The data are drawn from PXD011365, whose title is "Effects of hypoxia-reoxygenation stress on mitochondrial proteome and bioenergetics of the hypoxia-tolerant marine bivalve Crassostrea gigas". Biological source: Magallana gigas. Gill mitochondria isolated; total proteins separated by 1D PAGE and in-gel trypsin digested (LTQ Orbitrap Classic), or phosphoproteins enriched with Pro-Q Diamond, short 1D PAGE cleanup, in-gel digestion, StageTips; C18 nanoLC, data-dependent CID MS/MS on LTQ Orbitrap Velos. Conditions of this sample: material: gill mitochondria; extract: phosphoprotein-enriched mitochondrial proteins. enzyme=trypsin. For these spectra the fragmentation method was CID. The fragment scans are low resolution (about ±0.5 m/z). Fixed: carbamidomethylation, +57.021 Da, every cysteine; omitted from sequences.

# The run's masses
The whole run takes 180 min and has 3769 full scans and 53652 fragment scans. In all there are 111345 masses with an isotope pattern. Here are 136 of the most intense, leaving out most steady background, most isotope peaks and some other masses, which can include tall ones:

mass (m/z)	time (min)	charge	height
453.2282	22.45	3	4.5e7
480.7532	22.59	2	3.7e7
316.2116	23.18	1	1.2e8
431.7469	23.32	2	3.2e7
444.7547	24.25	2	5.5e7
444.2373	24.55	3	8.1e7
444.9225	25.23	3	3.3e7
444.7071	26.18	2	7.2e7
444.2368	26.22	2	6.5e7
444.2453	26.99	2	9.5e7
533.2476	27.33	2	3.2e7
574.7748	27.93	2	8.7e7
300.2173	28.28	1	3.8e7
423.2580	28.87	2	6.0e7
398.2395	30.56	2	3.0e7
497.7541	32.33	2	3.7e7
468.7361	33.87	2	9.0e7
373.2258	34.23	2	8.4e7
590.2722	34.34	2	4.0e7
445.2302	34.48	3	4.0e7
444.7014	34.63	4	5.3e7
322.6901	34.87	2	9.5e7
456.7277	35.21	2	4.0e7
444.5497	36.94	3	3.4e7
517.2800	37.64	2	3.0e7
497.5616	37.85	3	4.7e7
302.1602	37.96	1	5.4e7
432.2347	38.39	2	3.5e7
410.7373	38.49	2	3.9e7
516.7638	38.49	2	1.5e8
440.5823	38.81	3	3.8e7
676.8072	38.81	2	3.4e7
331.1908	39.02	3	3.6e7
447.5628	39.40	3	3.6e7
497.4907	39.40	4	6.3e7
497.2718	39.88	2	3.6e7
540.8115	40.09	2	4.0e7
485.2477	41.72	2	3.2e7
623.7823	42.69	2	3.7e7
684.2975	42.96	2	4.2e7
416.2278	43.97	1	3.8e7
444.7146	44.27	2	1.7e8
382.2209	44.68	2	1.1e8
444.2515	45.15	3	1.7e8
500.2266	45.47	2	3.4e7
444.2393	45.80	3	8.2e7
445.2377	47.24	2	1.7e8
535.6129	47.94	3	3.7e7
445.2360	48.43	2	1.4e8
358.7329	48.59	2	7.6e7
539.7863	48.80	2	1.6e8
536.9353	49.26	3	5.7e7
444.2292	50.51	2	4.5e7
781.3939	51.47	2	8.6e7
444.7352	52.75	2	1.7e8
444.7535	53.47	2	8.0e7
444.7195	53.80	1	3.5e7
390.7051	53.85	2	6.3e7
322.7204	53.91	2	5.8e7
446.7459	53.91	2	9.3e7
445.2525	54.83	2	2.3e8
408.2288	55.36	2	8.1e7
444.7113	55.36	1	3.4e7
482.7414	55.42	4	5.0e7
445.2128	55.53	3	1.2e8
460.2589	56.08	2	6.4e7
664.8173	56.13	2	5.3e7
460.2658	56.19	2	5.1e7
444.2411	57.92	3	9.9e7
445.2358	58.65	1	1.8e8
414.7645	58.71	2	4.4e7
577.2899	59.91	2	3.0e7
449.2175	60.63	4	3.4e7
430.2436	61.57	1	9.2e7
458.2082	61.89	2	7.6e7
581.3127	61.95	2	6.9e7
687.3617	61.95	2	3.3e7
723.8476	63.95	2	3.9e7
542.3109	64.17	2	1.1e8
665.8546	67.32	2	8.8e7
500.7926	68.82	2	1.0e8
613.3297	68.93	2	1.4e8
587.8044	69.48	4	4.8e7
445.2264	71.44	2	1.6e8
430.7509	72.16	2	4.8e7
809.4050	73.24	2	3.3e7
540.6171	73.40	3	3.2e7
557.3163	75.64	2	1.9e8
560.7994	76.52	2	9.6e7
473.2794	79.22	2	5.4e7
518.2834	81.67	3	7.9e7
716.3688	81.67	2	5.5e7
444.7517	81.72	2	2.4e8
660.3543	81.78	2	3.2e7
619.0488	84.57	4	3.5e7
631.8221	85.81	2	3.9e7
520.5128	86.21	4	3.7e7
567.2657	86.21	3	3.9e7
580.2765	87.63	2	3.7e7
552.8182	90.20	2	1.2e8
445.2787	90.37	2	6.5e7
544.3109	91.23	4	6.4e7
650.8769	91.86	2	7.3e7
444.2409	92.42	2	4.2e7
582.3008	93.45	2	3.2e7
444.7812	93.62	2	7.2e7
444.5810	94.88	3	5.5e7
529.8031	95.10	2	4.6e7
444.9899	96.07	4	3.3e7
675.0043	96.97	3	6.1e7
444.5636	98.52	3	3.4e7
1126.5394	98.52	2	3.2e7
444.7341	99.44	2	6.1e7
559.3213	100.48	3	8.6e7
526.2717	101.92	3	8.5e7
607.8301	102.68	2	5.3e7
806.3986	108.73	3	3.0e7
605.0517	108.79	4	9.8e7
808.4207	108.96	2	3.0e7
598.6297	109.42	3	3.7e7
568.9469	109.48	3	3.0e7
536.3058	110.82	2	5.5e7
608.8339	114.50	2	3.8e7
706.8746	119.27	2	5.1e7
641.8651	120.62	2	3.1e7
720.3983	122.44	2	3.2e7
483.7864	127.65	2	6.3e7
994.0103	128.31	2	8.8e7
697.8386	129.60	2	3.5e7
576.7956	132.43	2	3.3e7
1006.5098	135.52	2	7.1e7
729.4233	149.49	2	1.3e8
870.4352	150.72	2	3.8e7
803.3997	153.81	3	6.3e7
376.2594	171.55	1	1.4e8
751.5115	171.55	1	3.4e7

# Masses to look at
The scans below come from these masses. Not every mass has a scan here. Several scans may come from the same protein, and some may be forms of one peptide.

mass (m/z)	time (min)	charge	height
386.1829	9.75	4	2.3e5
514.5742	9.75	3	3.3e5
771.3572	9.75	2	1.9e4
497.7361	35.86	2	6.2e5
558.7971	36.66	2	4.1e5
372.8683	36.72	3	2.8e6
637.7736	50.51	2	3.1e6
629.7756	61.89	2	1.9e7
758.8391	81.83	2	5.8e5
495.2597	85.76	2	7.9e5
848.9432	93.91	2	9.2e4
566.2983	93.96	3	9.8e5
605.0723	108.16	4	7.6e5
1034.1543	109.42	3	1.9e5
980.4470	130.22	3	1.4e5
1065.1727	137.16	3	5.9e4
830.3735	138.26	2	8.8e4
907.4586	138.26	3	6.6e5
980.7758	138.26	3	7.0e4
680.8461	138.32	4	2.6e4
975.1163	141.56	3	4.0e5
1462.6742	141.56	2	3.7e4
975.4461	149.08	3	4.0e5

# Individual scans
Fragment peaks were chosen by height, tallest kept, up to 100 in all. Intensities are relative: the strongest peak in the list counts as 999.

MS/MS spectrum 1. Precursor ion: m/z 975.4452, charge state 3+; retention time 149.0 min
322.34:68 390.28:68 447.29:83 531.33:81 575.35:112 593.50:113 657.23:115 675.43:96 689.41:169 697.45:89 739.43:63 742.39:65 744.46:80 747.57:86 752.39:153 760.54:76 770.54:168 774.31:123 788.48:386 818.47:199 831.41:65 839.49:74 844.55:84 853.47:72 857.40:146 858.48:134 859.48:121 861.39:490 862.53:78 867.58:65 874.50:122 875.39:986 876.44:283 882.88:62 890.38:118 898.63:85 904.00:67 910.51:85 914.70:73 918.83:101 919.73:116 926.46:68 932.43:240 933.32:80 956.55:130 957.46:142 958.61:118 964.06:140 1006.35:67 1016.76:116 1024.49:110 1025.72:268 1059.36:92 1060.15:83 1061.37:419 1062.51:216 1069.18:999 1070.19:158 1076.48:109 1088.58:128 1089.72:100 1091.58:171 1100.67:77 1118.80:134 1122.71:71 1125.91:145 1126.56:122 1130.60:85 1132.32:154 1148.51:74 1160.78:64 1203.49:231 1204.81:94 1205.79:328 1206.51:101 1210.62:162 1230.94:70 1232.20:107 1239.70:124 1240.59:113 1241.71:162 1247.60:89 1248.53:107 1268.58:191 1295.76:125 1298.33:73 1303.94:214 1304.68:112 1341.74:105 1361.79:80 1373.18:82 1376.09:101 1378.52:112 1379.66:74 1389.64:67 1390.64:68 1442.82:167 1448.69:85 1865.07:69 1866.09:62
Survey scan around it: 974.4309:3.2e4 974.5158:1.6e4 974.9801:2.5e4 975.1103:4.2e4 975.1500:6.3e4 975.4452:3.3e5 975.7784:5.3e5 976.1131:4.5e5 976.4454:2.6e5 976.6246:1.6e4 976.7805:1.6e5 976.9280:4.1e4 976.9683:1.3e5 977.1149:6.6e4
First choice: GVSSIACISVNDPFVMDAWGENQGAN[Deamidated]GK
Certainty: 85%
Protein: Peroxiredoxin-5 (CGI_10027917, K1R7F8, Magallana gigas)
What each peak is:
m/z 390.28: y_4
m/z 447.29: y_5
m/z 531.33: y_10 2+
m/z 575.35: y_6
m/z 657.23: b_7-H2O
m/z 675.43: b_7
m/z 689.41: y_7
m/z 739.43: y_14 2+
m/z 774.31: b_15 2+
m/z 788.48: b_8
m/z 818.47: y_8
m/z 839.49: b_16 2+
m/z 857.40: b_9-H2O or y_9-H2O
m/z 861.39: y_16 2+
m/z 875.39: y_9 or b_9
m/z 918.83: y_17 2+
m/z 932.43: b_18 2+
m/z 956.55: b_10-H2O
m/z 1025.72: y_19 2+ or b_19 2+
m/z 1061.37: y_10
m/z 1062.51: y_10 isotope
m/z 1069.18: y_20 2+
m/z 1088.58: b_11
m/z 1089.72: b_11 isotope
m/z 1118.80: b_21 2+
m/z 1125.91: y_21 2+
m/z 1132.32: y_11
m/z 1203.49: b_12
m/z 1205.79: y_22 2+
m/z 1232.20: y_23-H2O 2+
m/z 1239.70: b_23 2+
m/z 1247.60: y_12
m/z 1303.94: b_25 2+
m/z 1378.52: y_13
m/z 1379.66: y_13 isotope
m/z 1389.64: b_27 2+

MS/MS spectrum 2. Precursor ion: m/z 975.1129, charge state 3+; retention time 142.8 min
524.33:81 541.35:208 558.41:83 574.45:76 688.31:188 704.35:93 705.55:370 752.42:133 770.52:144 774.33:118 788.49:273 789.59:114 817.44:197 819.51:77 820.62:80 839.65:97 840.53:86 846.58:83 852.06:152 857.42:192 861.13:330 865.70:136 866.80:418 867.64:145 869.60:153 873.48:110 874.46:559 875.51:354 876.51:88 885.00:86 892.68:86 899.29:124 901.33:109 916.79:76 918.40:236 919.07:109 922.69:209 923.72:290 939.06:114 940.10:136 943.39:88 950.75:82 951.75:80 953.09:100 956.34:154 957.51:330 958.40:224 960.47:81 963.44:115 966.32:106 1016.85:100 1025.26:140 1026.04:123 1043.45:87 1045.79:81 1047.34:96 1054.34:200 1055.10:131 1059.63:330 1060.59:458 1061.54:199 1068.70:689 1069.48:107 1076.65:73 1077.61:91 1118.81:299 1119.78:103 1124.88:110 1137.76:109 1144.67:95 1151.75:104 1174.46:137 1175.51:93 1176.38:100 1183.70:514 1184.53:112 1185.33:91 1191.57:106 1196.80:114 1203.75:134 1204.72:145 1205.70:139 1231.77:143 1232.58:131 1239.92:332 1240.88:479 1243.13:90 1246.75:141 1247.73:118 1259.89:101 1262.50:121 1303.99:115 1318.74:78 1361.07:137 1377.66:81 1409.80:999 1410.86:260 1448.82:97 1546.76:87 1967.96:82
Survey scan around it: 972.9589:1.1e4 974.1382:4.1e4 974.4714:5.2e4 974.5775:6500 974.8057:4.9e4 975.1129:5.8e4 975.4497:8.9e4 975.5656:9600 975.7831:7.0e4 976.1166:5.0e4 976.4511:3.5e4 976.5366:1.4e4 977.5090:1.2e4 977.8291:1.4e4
Relative to scan 1, this peptide measures about 1.00 Da lighter. The peaks in common include that scan's b_12, b_16 2+, b_21 2+, b_23 2+, b_25 2+, y_16 2+, y_17 2+ and y_20 2+.
First choice: GVSSIACISVNDPFVMDAWGENQGANGK
Certainty: 99%
Protein: Peroxiredoxin-5 (CGI_10027917, K1R7F8, Magallana gigas)
What each peak is:
m/z 574.45: y_6
m/z 688.31: y_7
m/z 788.49: b_8
m/z 789.59: b_8 isotope
m/z 817.44: y_8
m/z 839.65: b_16 2+
m/z 857.42: y_9-NH3 or b_9-H2O
m/z 861.13: y_16 2+
m/z 874.46: y_9
m/z 918.40: y_17 2+
m/z 1025.26: y_19 2+
m/z 1054.34: b_20 2+
m/z 1059.63: y_20-H2O 2+
m/z 1060.59: y_10
m/z 1061.54: y_10 isotope
m/z 1068.70: y_20 2+
m/z 1118.81: b_21 2+
m/z 1203.75: b_12
m/z 1239.92: b_23 2+
m/z 1240.88: y_23 2+
m/z 1246.75: y_12
m/z 1247.73: y_12 isotope
m/z 1303.99: b_25 2+
m/z 1377.66: y_13
m/z 1546.76: b_15

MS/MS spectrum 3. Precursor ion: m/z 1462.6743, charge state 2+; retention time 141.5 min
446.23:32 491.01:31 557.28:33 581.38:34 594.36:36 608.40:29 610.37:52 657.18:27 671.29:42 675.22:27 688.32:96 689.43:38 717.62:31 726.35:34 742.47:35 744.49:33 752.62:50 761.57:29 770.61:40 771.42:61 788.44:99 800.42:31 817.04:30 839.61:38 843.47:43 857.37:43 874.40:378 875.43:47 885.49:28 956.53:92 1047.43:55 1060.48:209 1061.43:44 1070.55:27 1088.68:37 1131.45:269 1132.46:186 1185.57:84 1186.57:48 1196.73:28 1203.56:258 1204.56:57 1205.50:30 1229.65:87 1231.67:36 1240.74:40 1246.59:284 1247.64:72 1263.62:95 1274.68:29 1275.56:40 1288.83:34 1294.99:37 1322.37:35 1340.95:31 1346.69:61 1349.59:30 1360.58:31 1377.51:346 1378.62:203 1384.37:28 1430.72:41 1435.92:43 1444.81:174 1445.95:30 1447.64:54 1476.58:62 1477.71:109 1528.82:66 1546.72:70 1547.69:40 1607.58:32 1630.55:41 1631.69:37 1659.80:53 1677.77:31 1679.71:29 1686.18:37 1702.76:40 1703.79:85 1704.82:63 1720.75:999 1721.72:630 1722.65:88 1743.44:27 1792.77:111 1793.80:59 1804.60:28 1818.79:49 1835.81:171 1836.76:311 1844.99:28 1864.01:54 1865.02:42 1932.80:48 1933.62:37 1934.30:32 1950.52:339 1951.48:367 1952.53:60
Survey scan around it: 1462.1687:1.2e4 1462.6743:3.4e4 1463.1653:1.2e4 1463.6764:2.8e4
First choice: GVSSIACISVNDPFVMDAWGENQGANGK selected as M+1
Certainty: 98%
Protein: Peroxiredoxin-5 (CGI_10027917, K1R7F8, Magallana gigas)
What each peak is:
m/z 446.23: y_5
m/z 557.28: y_6-NH3
m/z 671.29: y_7-NH3
m/z 675.22: b_7
m/z 688.32: y_7
m/z 689.43: y_7 isotope
m/z 788.44: b_8
m/z 800.42: y_8-NH3
m/z 874.40: y_9
m/z 875.43: b_9
m/z 956.53: b_10-H2O
m/z 1060.48: y_10
m/z 1061.43: y_10 isotope
m/z 1070.55: b_11-H2O
m/z 1131.45: y_11
m/z 1132.46: y_11 isotope
m/z 1185.57: b_12-H2O
m/z 1203.56: b_12
m/z 1204.56: b_12 isotope
m/z 1229.65: y_12-NH3
m/z 1246.59: y_12
m/z 1247.64: y_12 isotope
m/z 1360.58: y_13-NH3
m/z 1377.51: y_13
m/z 1378.62: y_13 isotope
m/z 1430.72: b_14-NH3
m/z 1447.64: b_14
m/z 1476.58: y_14
m/z 1528.82: b_15-H2O
m/z 1546.72: b_15
m/z 1547.69: b_15 isotope
m/z 1659.80: b_16-H2O
m/z 1677.77: b_16
m/z 1702.76: y_16-H2O
m/z 1703.79: y_16-NH3
m/z 1704.82: y_16-NH3 isotope
m/z 1720.75: y_16
m/z 1721.72: y_16 isotope
m/z 1792.77: b_17
m/z 1793.80: b_17 isotope
m/z 1818.79: y_17-NH3
m/z 1835.81: y_17
m/z 1932.80: y_18-NH3
m/z 1933.62: y_18-NH3 isotope

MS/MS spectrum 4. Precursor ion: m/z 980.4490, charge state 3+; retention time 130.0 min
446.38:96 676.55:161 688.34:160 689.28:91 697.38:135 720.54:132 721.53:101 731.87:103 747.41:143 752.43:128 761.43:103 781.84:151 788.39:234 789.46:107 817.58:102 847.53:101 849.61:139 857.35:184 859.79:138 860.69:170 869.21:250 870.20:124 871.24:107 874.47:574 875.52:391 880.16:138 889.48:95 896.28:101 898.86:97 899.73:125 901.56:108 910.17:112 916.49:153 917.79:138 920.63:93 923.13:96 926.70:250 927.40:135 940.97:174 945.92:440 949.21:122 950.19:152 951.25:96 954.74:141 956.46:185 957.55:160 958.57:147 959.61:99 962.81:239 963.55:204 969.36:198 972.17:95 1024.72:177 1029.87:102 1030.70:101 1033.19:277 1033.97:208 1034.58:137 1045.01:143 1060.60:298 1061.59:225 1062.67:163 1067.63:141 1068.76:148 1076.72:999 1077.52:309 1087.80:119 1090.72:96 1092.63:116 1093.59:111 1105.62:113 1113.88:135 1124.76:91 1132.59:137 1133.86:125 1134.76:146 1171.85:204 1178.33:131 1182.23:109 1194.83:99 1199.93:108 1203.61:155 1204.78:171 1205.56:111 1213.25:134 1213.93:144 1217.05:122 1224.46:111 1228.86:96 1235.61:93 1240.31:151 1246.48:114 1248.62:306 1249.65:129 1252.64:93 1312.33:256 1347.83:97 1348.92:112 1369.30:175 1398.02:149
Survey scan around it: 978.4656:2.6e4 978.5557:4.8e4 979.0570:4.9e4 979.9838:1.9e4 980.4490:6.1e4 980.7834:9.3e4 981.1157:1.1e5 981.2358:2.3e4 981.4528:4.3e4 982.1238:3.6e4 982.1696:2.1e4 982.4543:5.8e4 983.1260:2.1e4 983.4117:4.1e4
Relative to scan 2, this peptide measures about 16.01 Da heavier. Shared peaks include scan 2's b_8, b_12, y_7, y_8, y_9, y_10 and y_12. Shifted by that mass, divided by the ion's charge: that scan's y_16 2+ to 869.21, y_17 2+ to 926.70, y_19 2+ to 1033.19, y_20 2+ to 1076.72, y_23 2+ to 1248.62.
First choice: GVSSIACISVNDPFVM[Oxidation]DAWGENQGANGK
Certainty: 99%
Protein: Peroxiredoxin-5 (CGI_10027917, K1R7F8, Magallana gigas)
What each peak is:
m/z 446.38: y_5
m/z 688.34: y_7
m/z 689.28: y_7 isotope
m/z 788.39: b_8
m/z 789.46: b_8 isotope
m/z 817.58: y_8
m/z 847.53: b_16 2+ or a_9
m/z 869.21: y_16 2+
m/z 874.47: y_9
m/z 926.70: y_17 2+
m/z 1033.19: y_19 2+
m/z 1060.60: y_10
m/z 1061.59: y_10 isotope
m/z 1076.72: y_20 2+
m/z 1203.61: b_12
m/z 1213.25: y_22 2+
m/z 1246.48: y_12
m/z 1248.62: y_23 2+
m/z 1348.92: y_25 2+

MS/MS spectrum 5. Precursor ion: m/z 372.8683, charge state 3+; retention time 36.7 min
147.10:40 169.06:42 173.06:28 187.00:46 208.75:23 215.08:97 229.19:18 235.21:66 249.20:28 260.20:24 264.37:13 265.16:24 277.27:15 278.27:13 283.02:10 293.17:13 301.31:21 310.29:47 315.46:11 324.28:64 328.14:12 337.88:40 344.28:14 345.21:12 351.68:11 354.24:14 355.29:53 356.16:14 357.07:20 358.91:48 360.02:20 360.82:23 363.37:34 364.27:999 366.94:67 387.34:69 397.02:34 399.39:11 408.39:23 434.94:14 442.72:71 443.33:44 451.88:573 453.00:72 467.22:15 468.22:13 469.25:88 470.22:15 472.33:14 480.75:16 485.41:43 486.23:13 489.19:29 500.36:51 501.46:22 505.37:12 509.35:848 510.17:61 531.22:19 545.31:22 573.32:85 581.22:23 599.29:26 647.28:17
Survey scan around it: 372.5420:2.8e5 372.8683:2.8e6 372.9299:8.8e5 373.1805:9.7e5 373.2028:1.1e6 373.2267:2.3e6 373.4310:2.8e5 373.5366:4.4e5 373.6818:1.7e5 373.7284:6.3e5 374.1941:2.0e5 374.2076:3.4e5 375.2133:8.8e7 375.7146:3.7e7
First choice: VDEVEELKR
Certainty: 99%
Protein: Alpha-1,4 glucan phosphorylase (CGI_10016530, K1Q948, Magallana gigas)
What each peak is:
m/z 215.08: b_2
m/z 387.34: y_6 2+
m/z 451.88: y_7 2+
m/z 509.35: y_8 2+
m/z 545.31: y_4

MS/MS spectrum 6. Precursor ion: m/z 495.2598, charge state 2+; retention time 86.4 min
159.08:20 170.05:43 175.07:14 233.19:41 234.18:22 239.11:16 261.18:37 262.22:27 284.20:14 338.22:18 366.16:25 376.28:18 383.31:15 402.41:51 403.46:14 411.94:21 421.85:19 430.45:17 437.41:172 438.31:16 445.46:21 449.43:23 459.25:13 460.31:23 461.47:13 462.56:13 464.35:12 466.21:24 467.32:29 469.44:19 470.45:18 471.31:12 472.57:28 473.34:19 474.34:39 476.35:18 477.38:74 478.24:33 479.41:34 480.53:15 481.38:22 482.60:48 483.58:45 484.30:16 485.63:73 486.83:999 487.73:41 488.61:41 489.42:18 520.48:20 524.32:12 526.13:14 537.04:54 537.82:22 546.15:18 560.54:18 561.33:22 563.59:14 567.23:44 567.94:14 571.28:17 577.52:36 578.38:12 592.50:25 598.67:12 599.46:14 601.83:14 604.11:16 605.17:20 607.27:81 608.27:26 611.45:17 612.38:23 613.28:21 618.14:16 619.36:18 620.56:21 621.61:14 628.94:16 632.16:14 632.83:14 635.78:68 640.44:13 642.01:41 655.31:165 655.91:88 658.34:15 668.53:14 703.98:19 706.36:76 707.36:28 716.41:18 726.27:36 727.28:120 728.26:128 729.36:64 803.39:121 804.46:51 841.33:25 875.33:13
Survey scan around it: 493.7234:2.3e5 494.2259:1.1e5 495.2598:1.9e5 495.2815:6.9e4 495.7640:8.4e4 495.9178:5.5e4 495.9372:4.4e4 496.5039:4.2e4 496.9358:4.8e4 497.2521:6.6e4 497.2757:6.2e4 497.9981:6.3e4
First choice: WPVSMLEK
Certainty: 90%
Protein: Alpha-1,4 glucan phosphorylase (CGI_10016530, K1Q948, Magallana gigas)
What each peak is:
m/z 607.27: y_5
m/z 608.27: y_5 isotope
m/z 706.36: y_6
m/z 707.36: y_6 isotope
m/z 803.39: y_7
m/z 804.46: y_7 isotope

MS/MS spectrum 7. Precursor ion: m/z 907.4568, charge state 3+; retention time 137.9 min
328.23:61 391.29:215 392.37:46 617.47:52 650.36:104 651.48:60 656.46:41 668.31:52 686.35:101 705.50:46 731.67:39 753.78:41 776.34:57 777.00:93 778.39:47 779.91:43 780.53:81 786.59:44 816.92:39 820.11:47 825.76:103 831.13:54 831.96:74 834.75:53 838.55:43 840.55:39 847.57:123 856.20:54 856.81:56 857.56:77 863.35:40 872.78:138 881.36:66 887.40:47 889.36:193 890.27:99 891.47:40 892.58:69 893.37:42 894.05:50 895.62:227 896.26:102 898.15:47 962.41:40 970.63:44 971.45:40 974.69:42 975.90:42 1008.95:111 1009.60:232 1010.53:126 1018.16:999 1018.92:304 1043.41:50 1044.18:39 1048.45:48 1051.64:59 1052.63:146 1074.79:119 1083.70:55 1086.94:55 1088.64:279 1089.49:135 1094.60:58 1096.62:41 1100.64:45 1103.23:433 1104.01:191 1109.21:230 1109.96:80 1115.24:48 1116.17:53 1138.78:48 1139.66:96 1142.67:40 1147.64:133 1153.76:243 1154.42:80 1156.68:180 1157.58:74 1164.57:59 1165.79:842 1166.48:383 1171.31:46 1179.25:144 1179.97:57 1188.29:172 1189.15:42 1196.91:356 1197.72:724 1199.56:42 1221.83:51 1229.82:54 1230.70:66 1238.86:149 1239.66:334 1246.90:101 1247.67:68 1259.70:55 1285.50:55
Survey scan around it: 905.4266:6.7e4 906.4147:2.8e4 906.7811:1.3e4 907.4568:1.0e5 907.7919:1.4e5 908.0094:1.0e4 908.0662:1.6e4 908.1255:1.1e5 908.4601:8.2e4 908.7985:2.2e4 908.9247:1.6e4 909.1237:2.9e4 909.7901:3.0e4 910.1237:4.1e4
First choice: DLVSTGIPYHSYQSYTQYILFPK
Certainty: 99%
Protein: Sema domain-containing protein (A0A8W8LTF4, Magallana gigas)
What each peak is:
m/z 328.23: b_3
m/z 391.29: y_3
m/z 392.37: y_3 isotope
m/z 617.47: y_5
m/z 686.35: b_7
m/z 780.53: y_6
m/z 847.57: b_15-H2O 2+
m/z 1008.95: y_16-H2O 2+
m/z 1009.60: y_8
m/z 1010.53: y_8 isotope
m/z 1018.16: y_16 2+
m/z 1052.63: b_18 2+
m/z 1074.79: y_17 2+
m/z 1103.23: y_18 2+
m/z 1109.21: b_19 2+
m/z 1153.76: y_19 2+
m/z 1156.68: b_20-H2O 2+
m/z 1165.79: b_20 2+
m/z 1188.29: y_20-H2O 2+
m/z 1196.91: y_20 2+
m/z 1246.90: y_21 2+
m/z 1259.70: y_10

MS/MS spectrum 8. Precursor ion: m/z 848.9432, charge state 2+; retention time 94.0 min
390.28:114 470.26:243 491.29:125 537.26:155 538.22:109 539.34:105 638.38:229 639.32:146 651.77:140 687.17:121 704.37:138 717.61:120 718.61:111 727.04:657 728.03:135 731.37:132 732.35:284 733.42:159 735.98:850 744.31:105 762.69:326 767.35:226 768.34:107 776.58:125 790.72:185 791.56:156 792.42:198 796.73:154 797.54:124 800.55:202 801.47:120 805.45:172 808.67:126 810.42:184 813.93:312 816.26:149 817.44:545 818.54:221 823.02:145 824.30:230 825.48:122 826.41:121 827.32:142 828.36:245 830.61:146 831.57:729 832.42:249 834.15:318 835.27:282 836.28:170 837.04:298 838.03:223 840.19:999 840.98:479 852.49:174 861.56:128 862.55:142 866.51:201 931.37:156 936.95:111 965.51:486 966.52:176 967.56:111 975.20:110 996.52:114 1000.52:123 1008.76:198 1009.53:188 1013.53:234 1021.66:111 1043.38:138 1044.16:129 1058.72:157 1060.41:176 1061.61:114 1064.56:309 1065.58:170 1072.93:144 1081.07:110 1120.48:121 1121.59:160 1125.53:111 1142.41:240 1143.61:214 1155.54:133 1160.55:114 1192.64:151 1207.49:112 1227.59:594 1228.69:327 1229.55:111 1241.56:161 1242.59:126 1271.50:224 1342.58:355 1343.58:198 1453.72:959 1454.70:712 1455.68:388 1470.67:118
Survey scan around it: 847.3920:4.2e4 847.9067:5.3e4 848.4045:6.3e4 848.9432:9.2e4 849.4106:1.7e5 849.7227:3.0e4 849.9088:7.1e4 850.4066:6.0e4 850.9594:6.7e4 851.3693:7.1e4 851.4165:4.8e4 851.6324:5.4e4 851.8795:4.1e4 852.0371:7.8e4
First choice: SRPEYVLPVNFYGR
Certainty: 99%
Protein: Alpha-1,4 glucan phosphorylase (CGI_10016530, K1Q948, Magallana gigas)
What each peak is:
m/z 470.26: b_4
m/z 704.37: a_6
m/z 732.35: b_6
m/z 733.42: b_6 isotope
m/z 805.45: y_13 2+
m/z 828.36: b_7-NH3
m/z 840.19: prec-H2O 2+
m/z 852.49: y_7
m/z 965.51: y_8
m/z 966.52: y_8 isotope
m/z 1064.56: y_9
m/z 1065.58: y_9 isotope
m/z 1155.54: b_10
m/z 1227.59: y_10
m/z 1228.69: y_10 isotope
m/z 1453.72: y_12
m/z 1454.70: y_12 isotope

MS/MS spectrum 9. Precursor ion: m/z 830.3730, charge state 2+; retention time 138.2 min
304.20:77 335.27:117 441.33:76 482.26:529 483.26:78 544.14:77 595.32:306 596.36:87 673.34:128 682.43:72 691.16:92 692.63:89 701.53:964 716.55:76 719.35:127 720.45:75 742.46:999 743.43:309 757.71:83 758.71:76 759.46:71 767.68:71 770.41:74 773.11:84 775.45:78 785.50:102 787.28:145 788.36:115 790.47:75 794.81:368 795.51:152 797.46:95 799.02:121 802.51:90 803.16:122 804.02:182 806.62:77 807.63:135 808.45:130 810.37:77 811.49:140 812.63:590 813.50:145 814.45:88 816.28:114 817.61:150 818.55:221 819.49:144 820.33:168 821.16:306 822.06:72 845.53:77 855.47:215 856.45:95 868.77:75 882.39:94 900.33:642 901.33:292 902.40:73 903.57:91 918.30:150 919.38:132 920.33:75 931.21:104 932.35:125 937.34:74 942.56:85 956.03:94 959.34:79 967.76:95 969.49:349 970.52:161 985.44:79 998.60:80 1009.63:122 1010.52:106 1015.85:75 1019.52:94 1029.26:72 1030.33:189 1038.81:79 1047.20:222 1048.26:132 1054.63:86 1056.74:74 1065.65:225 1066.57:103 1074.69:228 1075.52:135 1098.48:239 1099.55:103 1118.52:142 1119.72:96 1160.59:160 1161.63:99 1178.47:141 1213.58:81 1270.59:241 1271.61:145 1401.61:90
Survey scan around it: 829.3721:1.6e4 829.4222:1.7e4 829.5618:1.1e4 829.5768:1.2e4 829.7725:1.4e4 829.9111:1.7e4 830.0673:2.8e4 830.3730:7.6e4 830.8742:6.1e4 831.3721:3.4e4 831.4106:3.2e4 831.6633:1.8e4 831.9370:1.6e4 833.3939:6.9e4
First choice: EEMGDENIFIFGMK
Certainty: 99%
Protein: Alpha-1,4 glucan phosphorylase (CGI_10016530, K1Q948, Magallana gigas)
What each peak is:
m/z 335.27: y_3
m/z 482.26: y_4
m/z 483.26: y_4 isotope
m/z 544.14: b_5-H2O
m/z 595.32: y_5
m/z 596.36: y_5 isotope
m/z 691.16: b_6
m/z 701.53: y_12 2+
m/z 742.46: y_6
m/z 743.43: y_6 isotope
m/z 787.28: b_7-H2O
m/z 821.16: prec-H2O 2+
m/z 855.47: y_7
m/z 856.45: y_7 isotope
m/z 900.33: b_8-H2O
m/z 918.30: b_8
m/z 969.49: y_8
m/z 970.52: y_8 isotope
m/z 1098.48: y_9
m/z 1099.55: y_9 isotope
m/z 1178.47: b_10
m/z 1213.58: y_10
m/z 1270.59: y_11
m/z 1271.61: y_11 isotope
m/z 1401.61: y_12

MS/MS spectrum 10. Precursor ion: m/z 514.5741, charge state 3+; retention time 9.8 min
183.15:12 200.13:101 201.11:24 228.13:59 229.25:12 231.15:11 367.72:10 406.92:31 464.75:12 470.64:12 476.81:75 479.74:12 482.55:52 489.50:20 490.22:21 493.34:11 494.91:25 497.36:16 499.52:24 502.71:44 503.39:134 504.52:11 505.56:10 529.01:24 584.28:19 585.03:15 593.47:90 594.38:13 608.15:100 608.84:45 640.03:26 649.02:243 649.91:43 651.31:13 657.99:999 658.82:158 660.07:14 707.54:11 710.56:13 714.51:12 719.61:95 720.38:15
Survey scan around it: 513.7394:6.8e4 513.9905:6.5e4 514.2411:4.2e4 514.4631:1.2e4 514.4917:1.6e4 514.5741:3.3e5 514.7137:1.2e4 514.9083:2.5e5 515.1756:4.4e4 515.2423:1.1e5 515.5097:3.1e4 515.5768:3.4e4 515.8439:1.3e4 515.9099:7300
First choice: NIEEEDSHEKPSK
Certainty: 90%
Protein: Sema domain-containing protein (A0A8W8LTF4, Magallana gigas)
What each peak is:
m/z 200.13: a_2
m/z 228.13: b_2
m/z 406.92: y_7 2+
m/z 476.81: y_12 3+
m/z 529.01: y_9 2+
m/z 593.47: y_10 2+
m/z 649.02: y_11-H2O 2+
m/z 657.99: y_11 2+

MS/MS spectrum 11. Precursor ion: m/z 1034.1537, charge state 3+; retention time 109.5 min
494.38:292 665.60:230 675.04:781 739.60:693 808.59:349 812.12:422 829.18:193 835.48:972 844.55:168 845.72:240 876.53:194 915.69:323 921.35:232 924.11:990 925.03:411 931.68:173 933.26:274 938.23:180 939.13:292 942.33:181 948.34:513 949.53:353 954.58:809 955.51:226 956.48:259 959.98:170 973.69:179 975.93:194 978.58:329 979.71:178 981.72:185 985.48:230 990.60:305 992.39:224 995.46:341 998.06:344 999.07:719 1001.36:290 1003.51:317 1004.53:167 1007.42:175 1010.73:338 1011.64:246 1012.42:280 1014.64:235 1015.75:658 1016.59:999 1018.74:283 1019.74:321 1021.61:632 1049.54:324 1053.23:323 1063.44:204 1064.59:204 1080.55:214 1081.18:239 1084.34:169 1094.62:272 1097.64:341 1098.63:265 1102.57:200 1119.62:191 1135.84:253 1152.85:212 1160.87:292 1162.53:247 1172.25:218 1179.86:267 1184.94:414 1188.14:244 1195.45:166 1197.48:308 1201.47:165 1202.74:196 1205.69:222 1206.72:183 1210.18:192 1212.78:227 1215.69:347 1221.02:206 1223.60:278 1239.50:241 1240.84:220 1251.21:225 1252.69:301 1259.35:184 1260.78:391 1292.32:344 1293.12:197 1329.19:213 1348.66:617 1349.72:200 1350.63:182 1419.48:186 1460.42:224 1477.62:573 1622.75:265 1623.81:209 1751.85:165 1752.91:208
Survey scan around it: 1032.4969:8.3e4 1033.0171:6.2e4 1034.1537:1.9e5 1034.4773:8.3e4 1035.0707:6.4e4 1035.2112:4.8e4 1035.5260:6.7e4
First choice: YSM[Oxidation]VVQDGVVESVNVEPDGTGLTCSLAEK selected as M+1
Certainty: 90%
Protein: Peroxiredoxin-5 (CGI_10027917, K1R7F8, Magallana gigas)
What each peak is:
m/z 675.04: y_13 2+
m/z 739.60: y_14 2+
m/z 808.59: y_7
m/z 812.12: b_15 2+
m/z 876.53: b_16 2+
m/z 921.35: y_8
m/z 939.13: y_18 2+
m/z 973.69: b_18-H2O 2+
m/z 978.58: y_9
m/z 979.71: y_9 isotope
m/z 995.46: b_9
m/z 1003.51: y_19 2+
m/z 1053.23: y_20 2+
m/z 1081.18: b_21-H2O 2+
m/z 1094.62: b_10
m/z 1102.57: y_21 2+
m/z 1119.62: y_11-NH3
m/z 1197.48: b_23 2+
m/z 1223.60: b_11
m/z 1252.69: y_24 2+
m/z 1348.66: y_13
m/z 1349.72: y_13 isotope
m/z 1477.62: y_14
m/z 1622.75: b_15
m/z 1623.81: b_15 isotope
m/z 1751.85: b_16
m/z 1752.91: b_16 isotope

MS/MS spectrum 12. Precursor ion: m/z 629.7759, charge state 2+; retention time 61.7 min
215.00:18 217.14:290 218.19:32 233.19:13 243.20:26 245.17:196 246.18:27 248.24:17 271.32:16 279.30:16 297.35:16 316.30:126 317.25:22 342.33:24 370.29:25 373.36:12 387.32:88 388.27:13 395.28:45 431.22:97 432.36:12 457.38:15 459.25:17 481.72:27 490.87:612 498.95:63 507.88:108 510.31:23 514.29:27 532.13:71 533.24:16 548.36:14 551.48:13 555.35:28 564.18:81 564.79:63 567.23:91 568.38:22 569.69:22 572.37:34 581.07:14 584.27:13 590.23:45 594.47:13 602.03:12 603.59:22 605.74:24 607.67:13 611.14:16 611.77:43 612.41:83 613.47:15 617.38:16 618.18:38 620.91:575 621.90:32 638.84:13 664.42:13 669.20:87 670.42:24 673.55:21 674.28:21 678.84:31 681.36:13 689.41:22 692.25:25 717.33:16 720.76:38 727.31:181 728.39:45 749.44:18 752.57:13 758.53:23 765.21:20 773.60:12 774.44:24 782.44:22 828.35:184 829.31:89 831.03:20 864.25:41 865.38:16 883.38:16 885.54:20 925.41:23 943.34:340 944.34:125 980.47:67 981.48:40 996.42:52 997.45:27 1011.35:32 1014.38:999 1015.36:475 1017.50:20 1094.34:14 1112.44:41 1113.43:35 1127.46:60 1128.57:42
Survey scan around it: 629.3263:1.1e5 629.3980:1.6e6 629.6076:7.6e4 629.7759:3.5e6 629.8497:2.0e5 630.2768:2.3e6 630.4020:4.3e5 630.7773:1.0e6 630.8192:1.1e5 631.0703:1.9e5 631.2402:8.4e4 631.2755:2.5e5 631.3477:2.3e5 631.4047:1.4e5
First choice: MLADTCGDFTK
Certainty: 99%
Protein: Peroxiredoxin-5 (CGI_10027917, K1R7F8, Magallana gigas)
What each peak is:
m/z 217.14: a_2
m/z 245.17: b_2
m/z 316.30: b_3
m/z 395.28: y_3
m/z 431.22: b_4
m/z 432.36: b_4 isotope
m/z 507.88: y_9 2+
m/z 510.31: y_4
m/z 514.29: b_5-H2O
m/z 532.13: b_5
m/z 533.24: b_5 isotope
m/z 564.18: y_10 2+
m/z 567.23: y_5
m/z 568.38: y_5 isotope
m/z 620.91: prec-H2O 2+
m/z 674.28: b_6-H2O
m/z 692.25: b_6
m/z 727.31: y_6
m/z 728.39: y_6 isotope
m/z 828.35: y_7
m/z 829.31: y_7 isotope
m/z 864.25: b_8
m/z 865.38: b_8 isotope
m/z 925.41: y_8-H2O
m/z 943.34: y_8
m/z 944.34: y_8 isotope
m/z 996.42: y_9-H2O
m/z 1011.35: b_9
m/z 1014.38: y_9
m/z 1015.36: y_9 isotope
m/z 1112.44: b_10
m/z 1113.43: b_10 isotope
m/z 1127.46: y_10
m/z 1128.57: y_10 isotope

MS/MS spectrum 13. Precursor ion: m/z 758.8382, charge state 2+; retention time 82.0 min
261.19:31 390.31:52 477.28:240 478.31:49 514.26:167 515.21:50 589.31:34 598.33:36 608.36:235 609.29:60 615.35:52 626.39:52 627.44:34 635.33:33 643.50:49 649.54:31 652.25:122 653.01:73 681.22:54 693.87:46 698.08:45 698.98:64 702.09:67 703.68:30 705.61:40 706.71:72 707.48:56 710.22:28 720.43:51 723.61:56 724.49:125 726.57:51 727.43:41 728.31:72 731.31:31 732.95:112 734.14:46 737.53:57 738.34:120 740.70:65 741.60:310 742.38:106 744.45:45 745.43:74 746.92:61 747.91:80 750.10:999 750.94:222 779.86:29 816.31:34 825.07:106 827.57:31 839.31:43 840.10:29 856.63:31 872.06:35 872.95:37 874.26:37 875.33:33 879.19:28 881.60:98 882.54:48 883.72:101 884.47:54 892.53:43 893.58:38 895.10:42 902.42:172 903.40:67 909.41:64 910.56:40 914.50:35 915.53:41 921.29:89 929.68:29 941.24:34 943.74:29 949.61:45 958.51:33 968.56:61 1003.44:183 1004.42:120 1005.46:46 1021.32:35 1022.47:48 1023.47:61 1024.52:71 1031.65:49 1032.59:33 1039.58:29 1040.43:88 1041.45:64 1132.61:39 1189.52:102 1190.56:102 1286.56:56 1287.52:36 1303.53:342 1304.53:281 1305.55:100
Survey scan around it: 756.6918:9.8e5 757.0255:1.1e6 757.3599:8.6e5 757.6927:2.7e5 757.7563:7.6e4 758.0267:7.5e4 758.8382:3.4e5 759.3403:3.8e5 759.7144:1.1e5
First choice: NVNGETFFMSQ[Deamidated]NK
Certainty: 60%
Competing matches: NVNGETFFMSQN[Deamidated]K (40%)
These differ only in where the modification sits.
Protein: Sema domain-containing protein (A0A8W8LTF4, Magallana gigas)
What each peak is (top candidate):
m/z 261.19: y_2
m/z 390.31: y_3
m/z 477.28: y_4
m/z 478.31: y_4 isotope
m/z 514.26: b_5
m/z 515.21: b_5 isotope
m/z 598.33: b_6-NH3
m/z 608.36: y_5
m/z 609.29: y_5 isotope
m/z 615.35: b_6
m/z 652.25: y_11 2+
m/z 738.34: y_6-NH3
m/z 750.10: prec-H2O 2+
m/z 902.42: y_7
m/z 903.40: y_7 isotope
m/z 909.41: b_8
m/z 910.56: b_8 isotope
m/z 1003.44: y_8
m/z 1004.42: y_8 isotope
m/z 1022.47: b_9-H2O
m/z 1023.47: b_9-NH3
m/z 1040.43: b_9
m/z 1041.45: b_9 isotope
m/z 1189.52: y_10
m/z 1286.56: y_11-NH3
m/z 1287.52: y_11-NH3 isotope
m/z 1303.53: y_11
m/z 1304.53: y_11 isotope

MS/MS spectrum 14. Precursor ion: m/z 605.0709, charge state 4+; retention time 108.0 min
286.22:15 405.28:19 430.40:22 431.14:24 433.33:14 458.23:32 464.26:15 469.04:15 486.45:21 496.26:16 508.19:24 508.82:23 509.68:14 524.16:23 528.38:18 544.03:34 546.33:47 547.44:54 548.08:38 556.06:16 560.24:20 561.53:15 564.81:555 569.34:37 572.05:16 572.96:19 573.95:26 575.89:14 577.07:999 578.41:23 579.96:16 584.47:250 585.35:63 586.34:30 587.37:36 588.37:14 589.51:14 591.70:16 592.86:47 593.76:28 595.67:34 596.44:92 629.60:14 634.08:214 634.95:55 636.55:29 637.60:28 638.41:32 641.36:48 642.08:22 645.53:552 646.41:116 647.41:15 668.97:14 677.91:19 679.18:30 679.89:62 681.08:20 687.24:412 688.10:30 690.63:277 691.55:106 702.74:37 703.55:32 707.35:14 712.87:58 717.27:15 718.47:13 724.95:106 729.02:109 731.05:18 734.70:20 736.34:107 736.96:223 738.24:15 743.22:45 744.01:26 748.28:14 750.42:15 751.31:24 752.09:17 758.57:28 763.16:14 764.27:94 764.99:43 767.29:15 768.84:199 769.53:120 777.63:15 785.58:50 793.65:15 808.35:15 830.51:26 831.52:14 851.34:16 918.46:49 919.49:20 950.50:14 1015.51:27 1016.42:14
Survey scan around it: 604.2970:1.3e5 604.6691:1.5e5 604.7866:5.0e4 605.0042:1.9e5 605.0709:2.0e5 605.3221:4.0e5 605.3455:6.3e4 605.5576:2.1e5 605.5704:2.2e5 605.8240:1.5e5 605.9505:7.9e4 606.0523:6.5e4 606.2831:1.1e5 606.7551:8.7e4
First choice: LPAVDLFEKDPGGKVNSGELFGK
Certainty: 99%
Protein: Peroxiredoxin-5 (CGI_10027917, K1R7F8, Magallana gigas)
What each peak is:
m/z 564.81: b_10 2+
m/z 645.53: y_13 2+
m/z 736.34: y_21 3+
m/z 768.84: y_22 3+

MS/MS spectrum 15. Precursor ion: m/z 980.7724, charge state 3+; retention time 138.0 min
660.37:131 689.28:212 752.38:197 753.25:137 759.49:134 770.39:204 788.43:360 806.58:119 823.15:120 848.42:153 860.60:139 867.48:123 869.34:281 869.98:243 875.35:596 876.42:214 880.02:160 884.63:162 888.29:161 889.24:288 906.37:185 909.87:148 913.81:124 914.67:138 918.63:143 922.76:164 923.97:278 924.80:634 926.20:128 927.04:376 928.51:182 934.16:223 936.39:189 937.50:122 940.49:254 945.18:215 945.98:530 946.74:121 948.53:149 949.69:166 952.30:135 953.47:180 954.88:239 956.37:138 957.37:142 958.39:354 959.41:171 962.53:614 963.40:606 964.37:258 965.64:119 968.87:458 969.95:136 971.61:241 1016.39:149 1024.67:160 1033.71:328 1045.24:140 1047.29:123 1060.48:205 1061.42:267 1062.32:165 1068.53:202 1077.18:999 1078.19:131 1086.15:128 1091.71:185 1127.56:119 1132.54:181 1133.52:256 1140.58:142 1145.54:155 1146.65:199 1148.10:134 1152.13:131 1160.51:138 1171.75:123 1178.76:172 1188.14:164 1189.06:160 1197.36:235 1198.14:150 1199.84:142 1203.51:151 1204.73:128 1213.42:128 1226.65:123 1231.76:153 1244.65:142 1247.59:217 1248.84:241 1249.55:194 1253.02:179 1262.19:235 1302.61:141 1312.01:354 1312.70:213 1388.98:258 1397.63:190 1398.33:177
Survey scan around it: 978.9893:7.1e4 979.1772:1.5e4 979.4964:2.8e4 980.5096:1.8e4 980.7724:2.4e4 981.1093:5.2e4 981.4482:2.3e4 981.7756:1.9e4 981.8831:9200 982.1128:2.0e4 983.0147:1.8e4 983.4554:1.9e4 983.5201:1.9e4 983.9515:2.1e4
First choice: GVSSIACISVNDPFVM[Oxidation]DAWGEN[Deamidated]QGANGK
Certainty: 30%
Competing matches: GVSSIACISVNDPFVM[Oxidation]DAWGENQGAN[Deamidated]GK (30%); GVSSIACISVNDPFVM[Oxidation]DAWGENQ[Deamidated]GANGK (10%)
These differ only in where the modification sits.
Protein: Peroxiredoxin-5 (CGI_10027917, K1R7F8, Magallana gigas), if the peptide is right
What each peak is (top candidate):
m/z 689.28: y_7
m/z 788.43: b_8
m/z 869.34: y_16 2+
m/z 875.35: y_9 or b_9
m/z 927.04: y_17 2+
m/z 940.49: b_18 2+
m/z 1033.71: y_19 2+ or b_19 2+
m/z 1061.42: y_10
m/z 1062.32: y_10 isotope
m/z 1077.18: y_20 2+
m/z 1132.54: y_11
m/z 1133.52: y_21 2+
m/z 1203.51: b_12
m/z 1247.59: y_12
m/z 1312.01: b_25 2+
m/z 1397.63: b_27 2+

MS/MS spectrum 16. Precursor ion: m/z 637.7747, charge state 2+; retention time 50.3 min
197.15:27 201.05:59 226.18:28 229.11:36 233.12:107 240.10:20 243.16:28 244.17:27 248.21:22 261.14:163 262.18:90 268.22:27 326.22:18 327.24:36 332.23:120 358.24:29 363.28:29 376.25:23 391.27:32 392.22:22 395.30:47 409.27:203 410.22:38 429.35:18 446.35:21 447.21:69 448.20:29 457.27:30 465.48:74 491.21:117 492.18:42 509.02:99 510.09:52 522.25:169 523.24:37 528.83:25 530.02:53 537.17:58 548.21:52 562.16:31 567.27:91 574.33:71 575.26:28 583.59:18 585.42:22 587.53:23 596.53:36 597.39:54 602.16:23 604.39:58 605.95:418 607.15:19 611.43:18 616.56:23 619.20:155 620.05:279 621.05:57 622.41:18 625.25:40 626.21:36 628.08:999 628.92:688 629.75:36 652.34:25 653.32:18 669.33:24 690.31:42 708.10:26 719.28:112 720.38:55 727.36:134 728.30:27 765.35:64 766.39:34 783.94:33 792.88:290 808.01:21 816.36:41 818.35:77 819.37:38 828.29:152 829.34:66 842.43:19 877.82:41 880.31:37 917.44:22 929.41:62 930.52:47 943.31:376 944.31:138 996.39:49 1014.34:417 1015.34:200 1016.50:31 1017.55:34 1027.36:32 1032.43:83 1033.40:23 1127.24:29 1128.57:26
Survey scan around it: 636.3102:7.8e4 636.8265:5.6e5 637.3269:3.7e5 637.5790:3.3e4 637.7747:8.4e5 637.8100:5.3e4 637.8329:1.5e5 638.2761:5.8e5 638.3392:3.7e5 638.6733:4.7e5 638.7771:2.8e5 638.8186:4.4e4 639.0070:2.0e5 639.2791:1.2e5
Compared with scan 12, this peptide measures about 16.00 Da heavier. Recurring here: scan 12's y_3, y_5, y_6, y_7, y_8 and y_9. Moved by the same mass: scan 12's b_2 to 261.14, b_3 to 332.23, b_4 to 447.21, b_5 to 548.21, b_8 to 880.31.
First choice: M[Oxidation]LADTCGDFTK
Certainty: 99%
Protein: Peroxiredoxin-5 (CGI_10027917, K1R7F8, Magallana gigas)
What each peak is:
m/z 233.12: a_2
m/z 243.16: b_2-H2O
m/z 248.21: y_2
m/z 261.14: b_2
m/z 332.23: b_3
m/z 395.30: y_3
m/z 447.21: b_4
m/z 548.21: b_5
m/z 567.27: y_5
m/z 690.31: b_6-H2O
m/z 727.36: y_6
m/z 728.30: y_6 isotope
m/z 765.35: b_7
m/z 766.39: b_7 isotope
m/z 828.29: y_7
m/z 829.34: y_7 isotope
m/z 880.31: b_8
m/z 943.31: y_8
m/z 944.31: y_8 isotope
m/z 996.39: y_9-H2O
m/z 1014.34: y_9
m/z 1015.34: y_9 isotope
m/z 1027.36: b_9
m/z 1128.57: b_10

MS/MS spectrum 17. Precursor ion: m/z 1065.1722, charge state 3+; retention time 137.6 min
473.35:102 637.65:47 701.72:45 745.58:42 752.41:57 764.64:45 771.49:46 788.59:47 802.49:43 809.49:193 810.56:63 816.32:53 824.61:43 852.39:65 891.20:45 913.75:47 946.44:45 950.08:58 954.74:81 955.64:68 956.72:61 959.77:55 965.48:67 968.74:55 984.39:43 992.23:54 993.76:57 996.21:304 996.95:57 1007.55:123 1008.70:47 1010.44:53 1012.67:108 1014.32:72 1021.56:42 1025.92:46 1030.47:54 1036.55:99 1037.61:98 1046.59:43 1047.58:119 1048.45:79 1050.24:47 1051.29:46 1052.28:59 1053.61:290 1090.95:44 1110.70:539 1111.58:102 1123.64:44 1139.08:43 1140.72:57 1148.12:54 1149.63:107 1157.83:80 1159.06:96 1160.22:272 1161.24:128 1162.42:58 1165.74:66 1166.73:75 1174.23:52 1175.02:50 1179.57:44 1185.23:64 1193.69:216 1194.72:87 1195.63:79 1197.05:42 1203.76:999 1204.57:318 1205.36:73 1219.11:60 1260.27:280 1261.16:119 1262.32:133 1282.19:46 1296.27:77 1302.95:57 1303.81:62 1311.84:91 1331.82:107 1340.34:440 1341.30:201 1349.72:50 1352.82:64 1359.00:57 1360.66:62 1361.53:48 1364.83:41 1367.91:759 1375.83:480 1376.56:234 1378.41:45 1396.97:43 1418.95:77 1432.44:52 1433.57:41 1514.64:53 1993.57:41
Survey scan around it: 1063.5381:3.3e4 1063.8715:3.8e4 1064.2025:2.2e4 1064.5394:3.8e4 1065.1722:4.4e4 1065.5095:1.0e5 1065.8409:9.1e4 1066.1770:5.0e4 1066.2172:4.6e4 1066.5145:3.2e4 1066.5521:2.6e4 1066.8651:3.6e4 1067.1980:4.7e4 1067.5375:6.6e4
Compared with scan 1, this peptide measures about 269.18 Da heavier. Recurring here: scan 1's b_8 and b_25 2+. Shifted by that mass, divided by the ion's charge: scan 1's y_16 2+ to 996.21 (y_18 2+ here), y_17 2+ to 1053.61 (y_19 2+ here), y_20 2+ to 1203.76 (y_22 2+ here), y_21 2+ to 1260.27 (y_23 2+ here), y_22 2+ to 1340.34 (y_24 2+ here).
First choice: GVSSIACISVNDPFVMDAWGENQGAN[Deamidated]GKIR
Certainty: 65%
Competing matches: GVSSIACISVNDPFVMDAWGEN[Deamidated]QGANGKIR (10%); GVSSIACISVNDPFVMDAWGENQ[Deamidated]GANGKIR (5%)
These differ only in where the modification sits.
Protein: Peroxiredoxin-5 (CGI_10027917, K1R7F8, Magallana gigas)
What each peak is (top candidate):
m/z 473.35: y_4
m/z 788.59: b_8
m/z 824.61: y_15 2+
m/z 996.21: y_18 2+
m/z 1053.61: y_19 2+
m/z 1110.70: y_20 2+
m/z 1160.22: y_21 2+
m/z 1203.76: y_22 2+
m/z 1260.27: y_23 2+
m/z 1303.81: b_25 2+
m/z 1340.34: y_24 2+
m/z 1375.83: y_25 2+
m/z 1432.44: y_26 2+

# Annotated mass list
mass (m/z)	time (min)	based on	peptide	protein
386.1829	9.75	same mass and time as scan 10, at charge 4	NIEEEDSHEKPSK	Sema domain-containing protein (A0A8W8LTF4)
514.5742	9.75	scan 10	NIEEEDSHEKPSK	Sema domain-containing protein (A0A8W8LTF4)
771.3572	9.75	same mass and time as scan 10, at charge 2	NIEEEDSHEKPSK	Sema domain-containing protein (A0A8W8LTF4)
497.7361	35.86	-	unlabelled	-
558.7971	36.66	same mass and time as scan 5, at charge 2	VDEVEELKR	Alpha-1,4 glucan phosphorylase (K1Q948)
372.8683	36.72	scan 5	VDEVEELKR	Alpha-1,4 glucan phosphorylase (K1Q948)
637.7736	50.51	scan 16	M[Oxidation]LADTCGDFTK	Peroxiredoxin-5 (K1R7F8)
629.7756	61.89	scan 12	MLADTCGDFTK	Peroxiredoxin-5 (K1R7F8)
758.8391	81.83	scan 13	NVNGETFFMSQ[Deamidated]NK (site uncertain)	Sema domain-containing protein (A0A8W8LTF4)
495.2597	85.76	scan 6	WPVSMLEK	Alpha-1,4 glucan phosphorylase (K1Q948)
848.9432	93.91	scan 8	SRPEYVLPVNFYGR	Alpha-1,4 glucan phosphorylase (K1Q948)
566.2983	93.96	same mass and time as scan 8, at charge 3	SRPEYVLPVNFYGR	Alpha-1,4 glucan phosphorylase (K1Q948)
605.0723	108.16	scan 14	LPAVDLFEKDPGGKVNSGELFGK	Peroxiredoxin-5 (K1R7F8)
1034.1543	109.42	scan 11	YSM[Oxidation]VVQDGVVESVNVEPDGTGLTCSLAEK selected as M+1	Peroxiredoxin-5 (K1R7F8)
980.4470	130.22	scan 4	GVSSIACISVNDPFVM[Oxidation]DAWGENQGANGK	Peroxiredoxin-5 (K1R7F8)
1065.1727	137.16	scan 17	GVSSIACISVNDPFVMDAWGENQGAN[Deamidated]GKIR (site uncertain)	Peroxiredoxin-5 (K1R7F8)
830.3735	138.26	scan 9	EEMGDENIFIFGMK	Alpha-1,4 glucan phosphorylase (K1Q948)
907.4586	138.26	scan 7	DLVSTGIPYHSYQSYTQYILFPK	Sema domain-containing protein (A0A8W8LTF4)
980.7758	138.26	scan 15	GVSSIACISVNDPFVM[Oxidation]DAWGEN[Deamidated]QGANGK (only a guess)	Peroxiredoxin-5 (K1R7F8), if the peptide is right
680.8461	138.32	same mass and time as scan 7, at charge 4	DLVSTGIPYHSYQSYTQYILFPK	Sema domain-containing protein (A0A8W8LTF4)
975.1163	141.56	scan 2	GVSSIACISVNDPFVMDAWGENQGANGK	Peroxiredoxin-5 (K1R7F8)
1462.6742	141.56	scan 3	GVSSIACISVNDPFVMDAWGENQGANGK selected as M+1	Peroxiredoxin-5 (K1R7F8)
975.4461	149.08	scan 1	GVSSIACISVNDPFVMDAWGENQGAN[Deamidated]GK	Peroxiredoxin-5 (K1R7F8)

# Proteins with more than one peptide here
- Scans 1, 2, 3, 4, 11, 12, 14, 16 and 17: 5 peptides of Peroxiredoxin-5 (CGI_10027917, K1R7F8, Magallana gigas). These scans cover residues 9-31, 66-106 and 126-154 of its 157 residues. Scan 15 may belong here too.
- Scans 5, 6, 8 and 9: 4 peptides of Alpha-1,4 glucan phosphorylase (CGI_10016530, K1Q948, Magallana gigas). These scans cover residues 195-208, 390-397 and 704-726 of its 900 residues.
- Scans 7, 10 and 13: 3 peptides of Sema domain-containing protein (A0A8W8LTF4, Magallana gigas). These scans cover residues 450-462, 1274-1296 and 1619-1631 of its 1852 residues.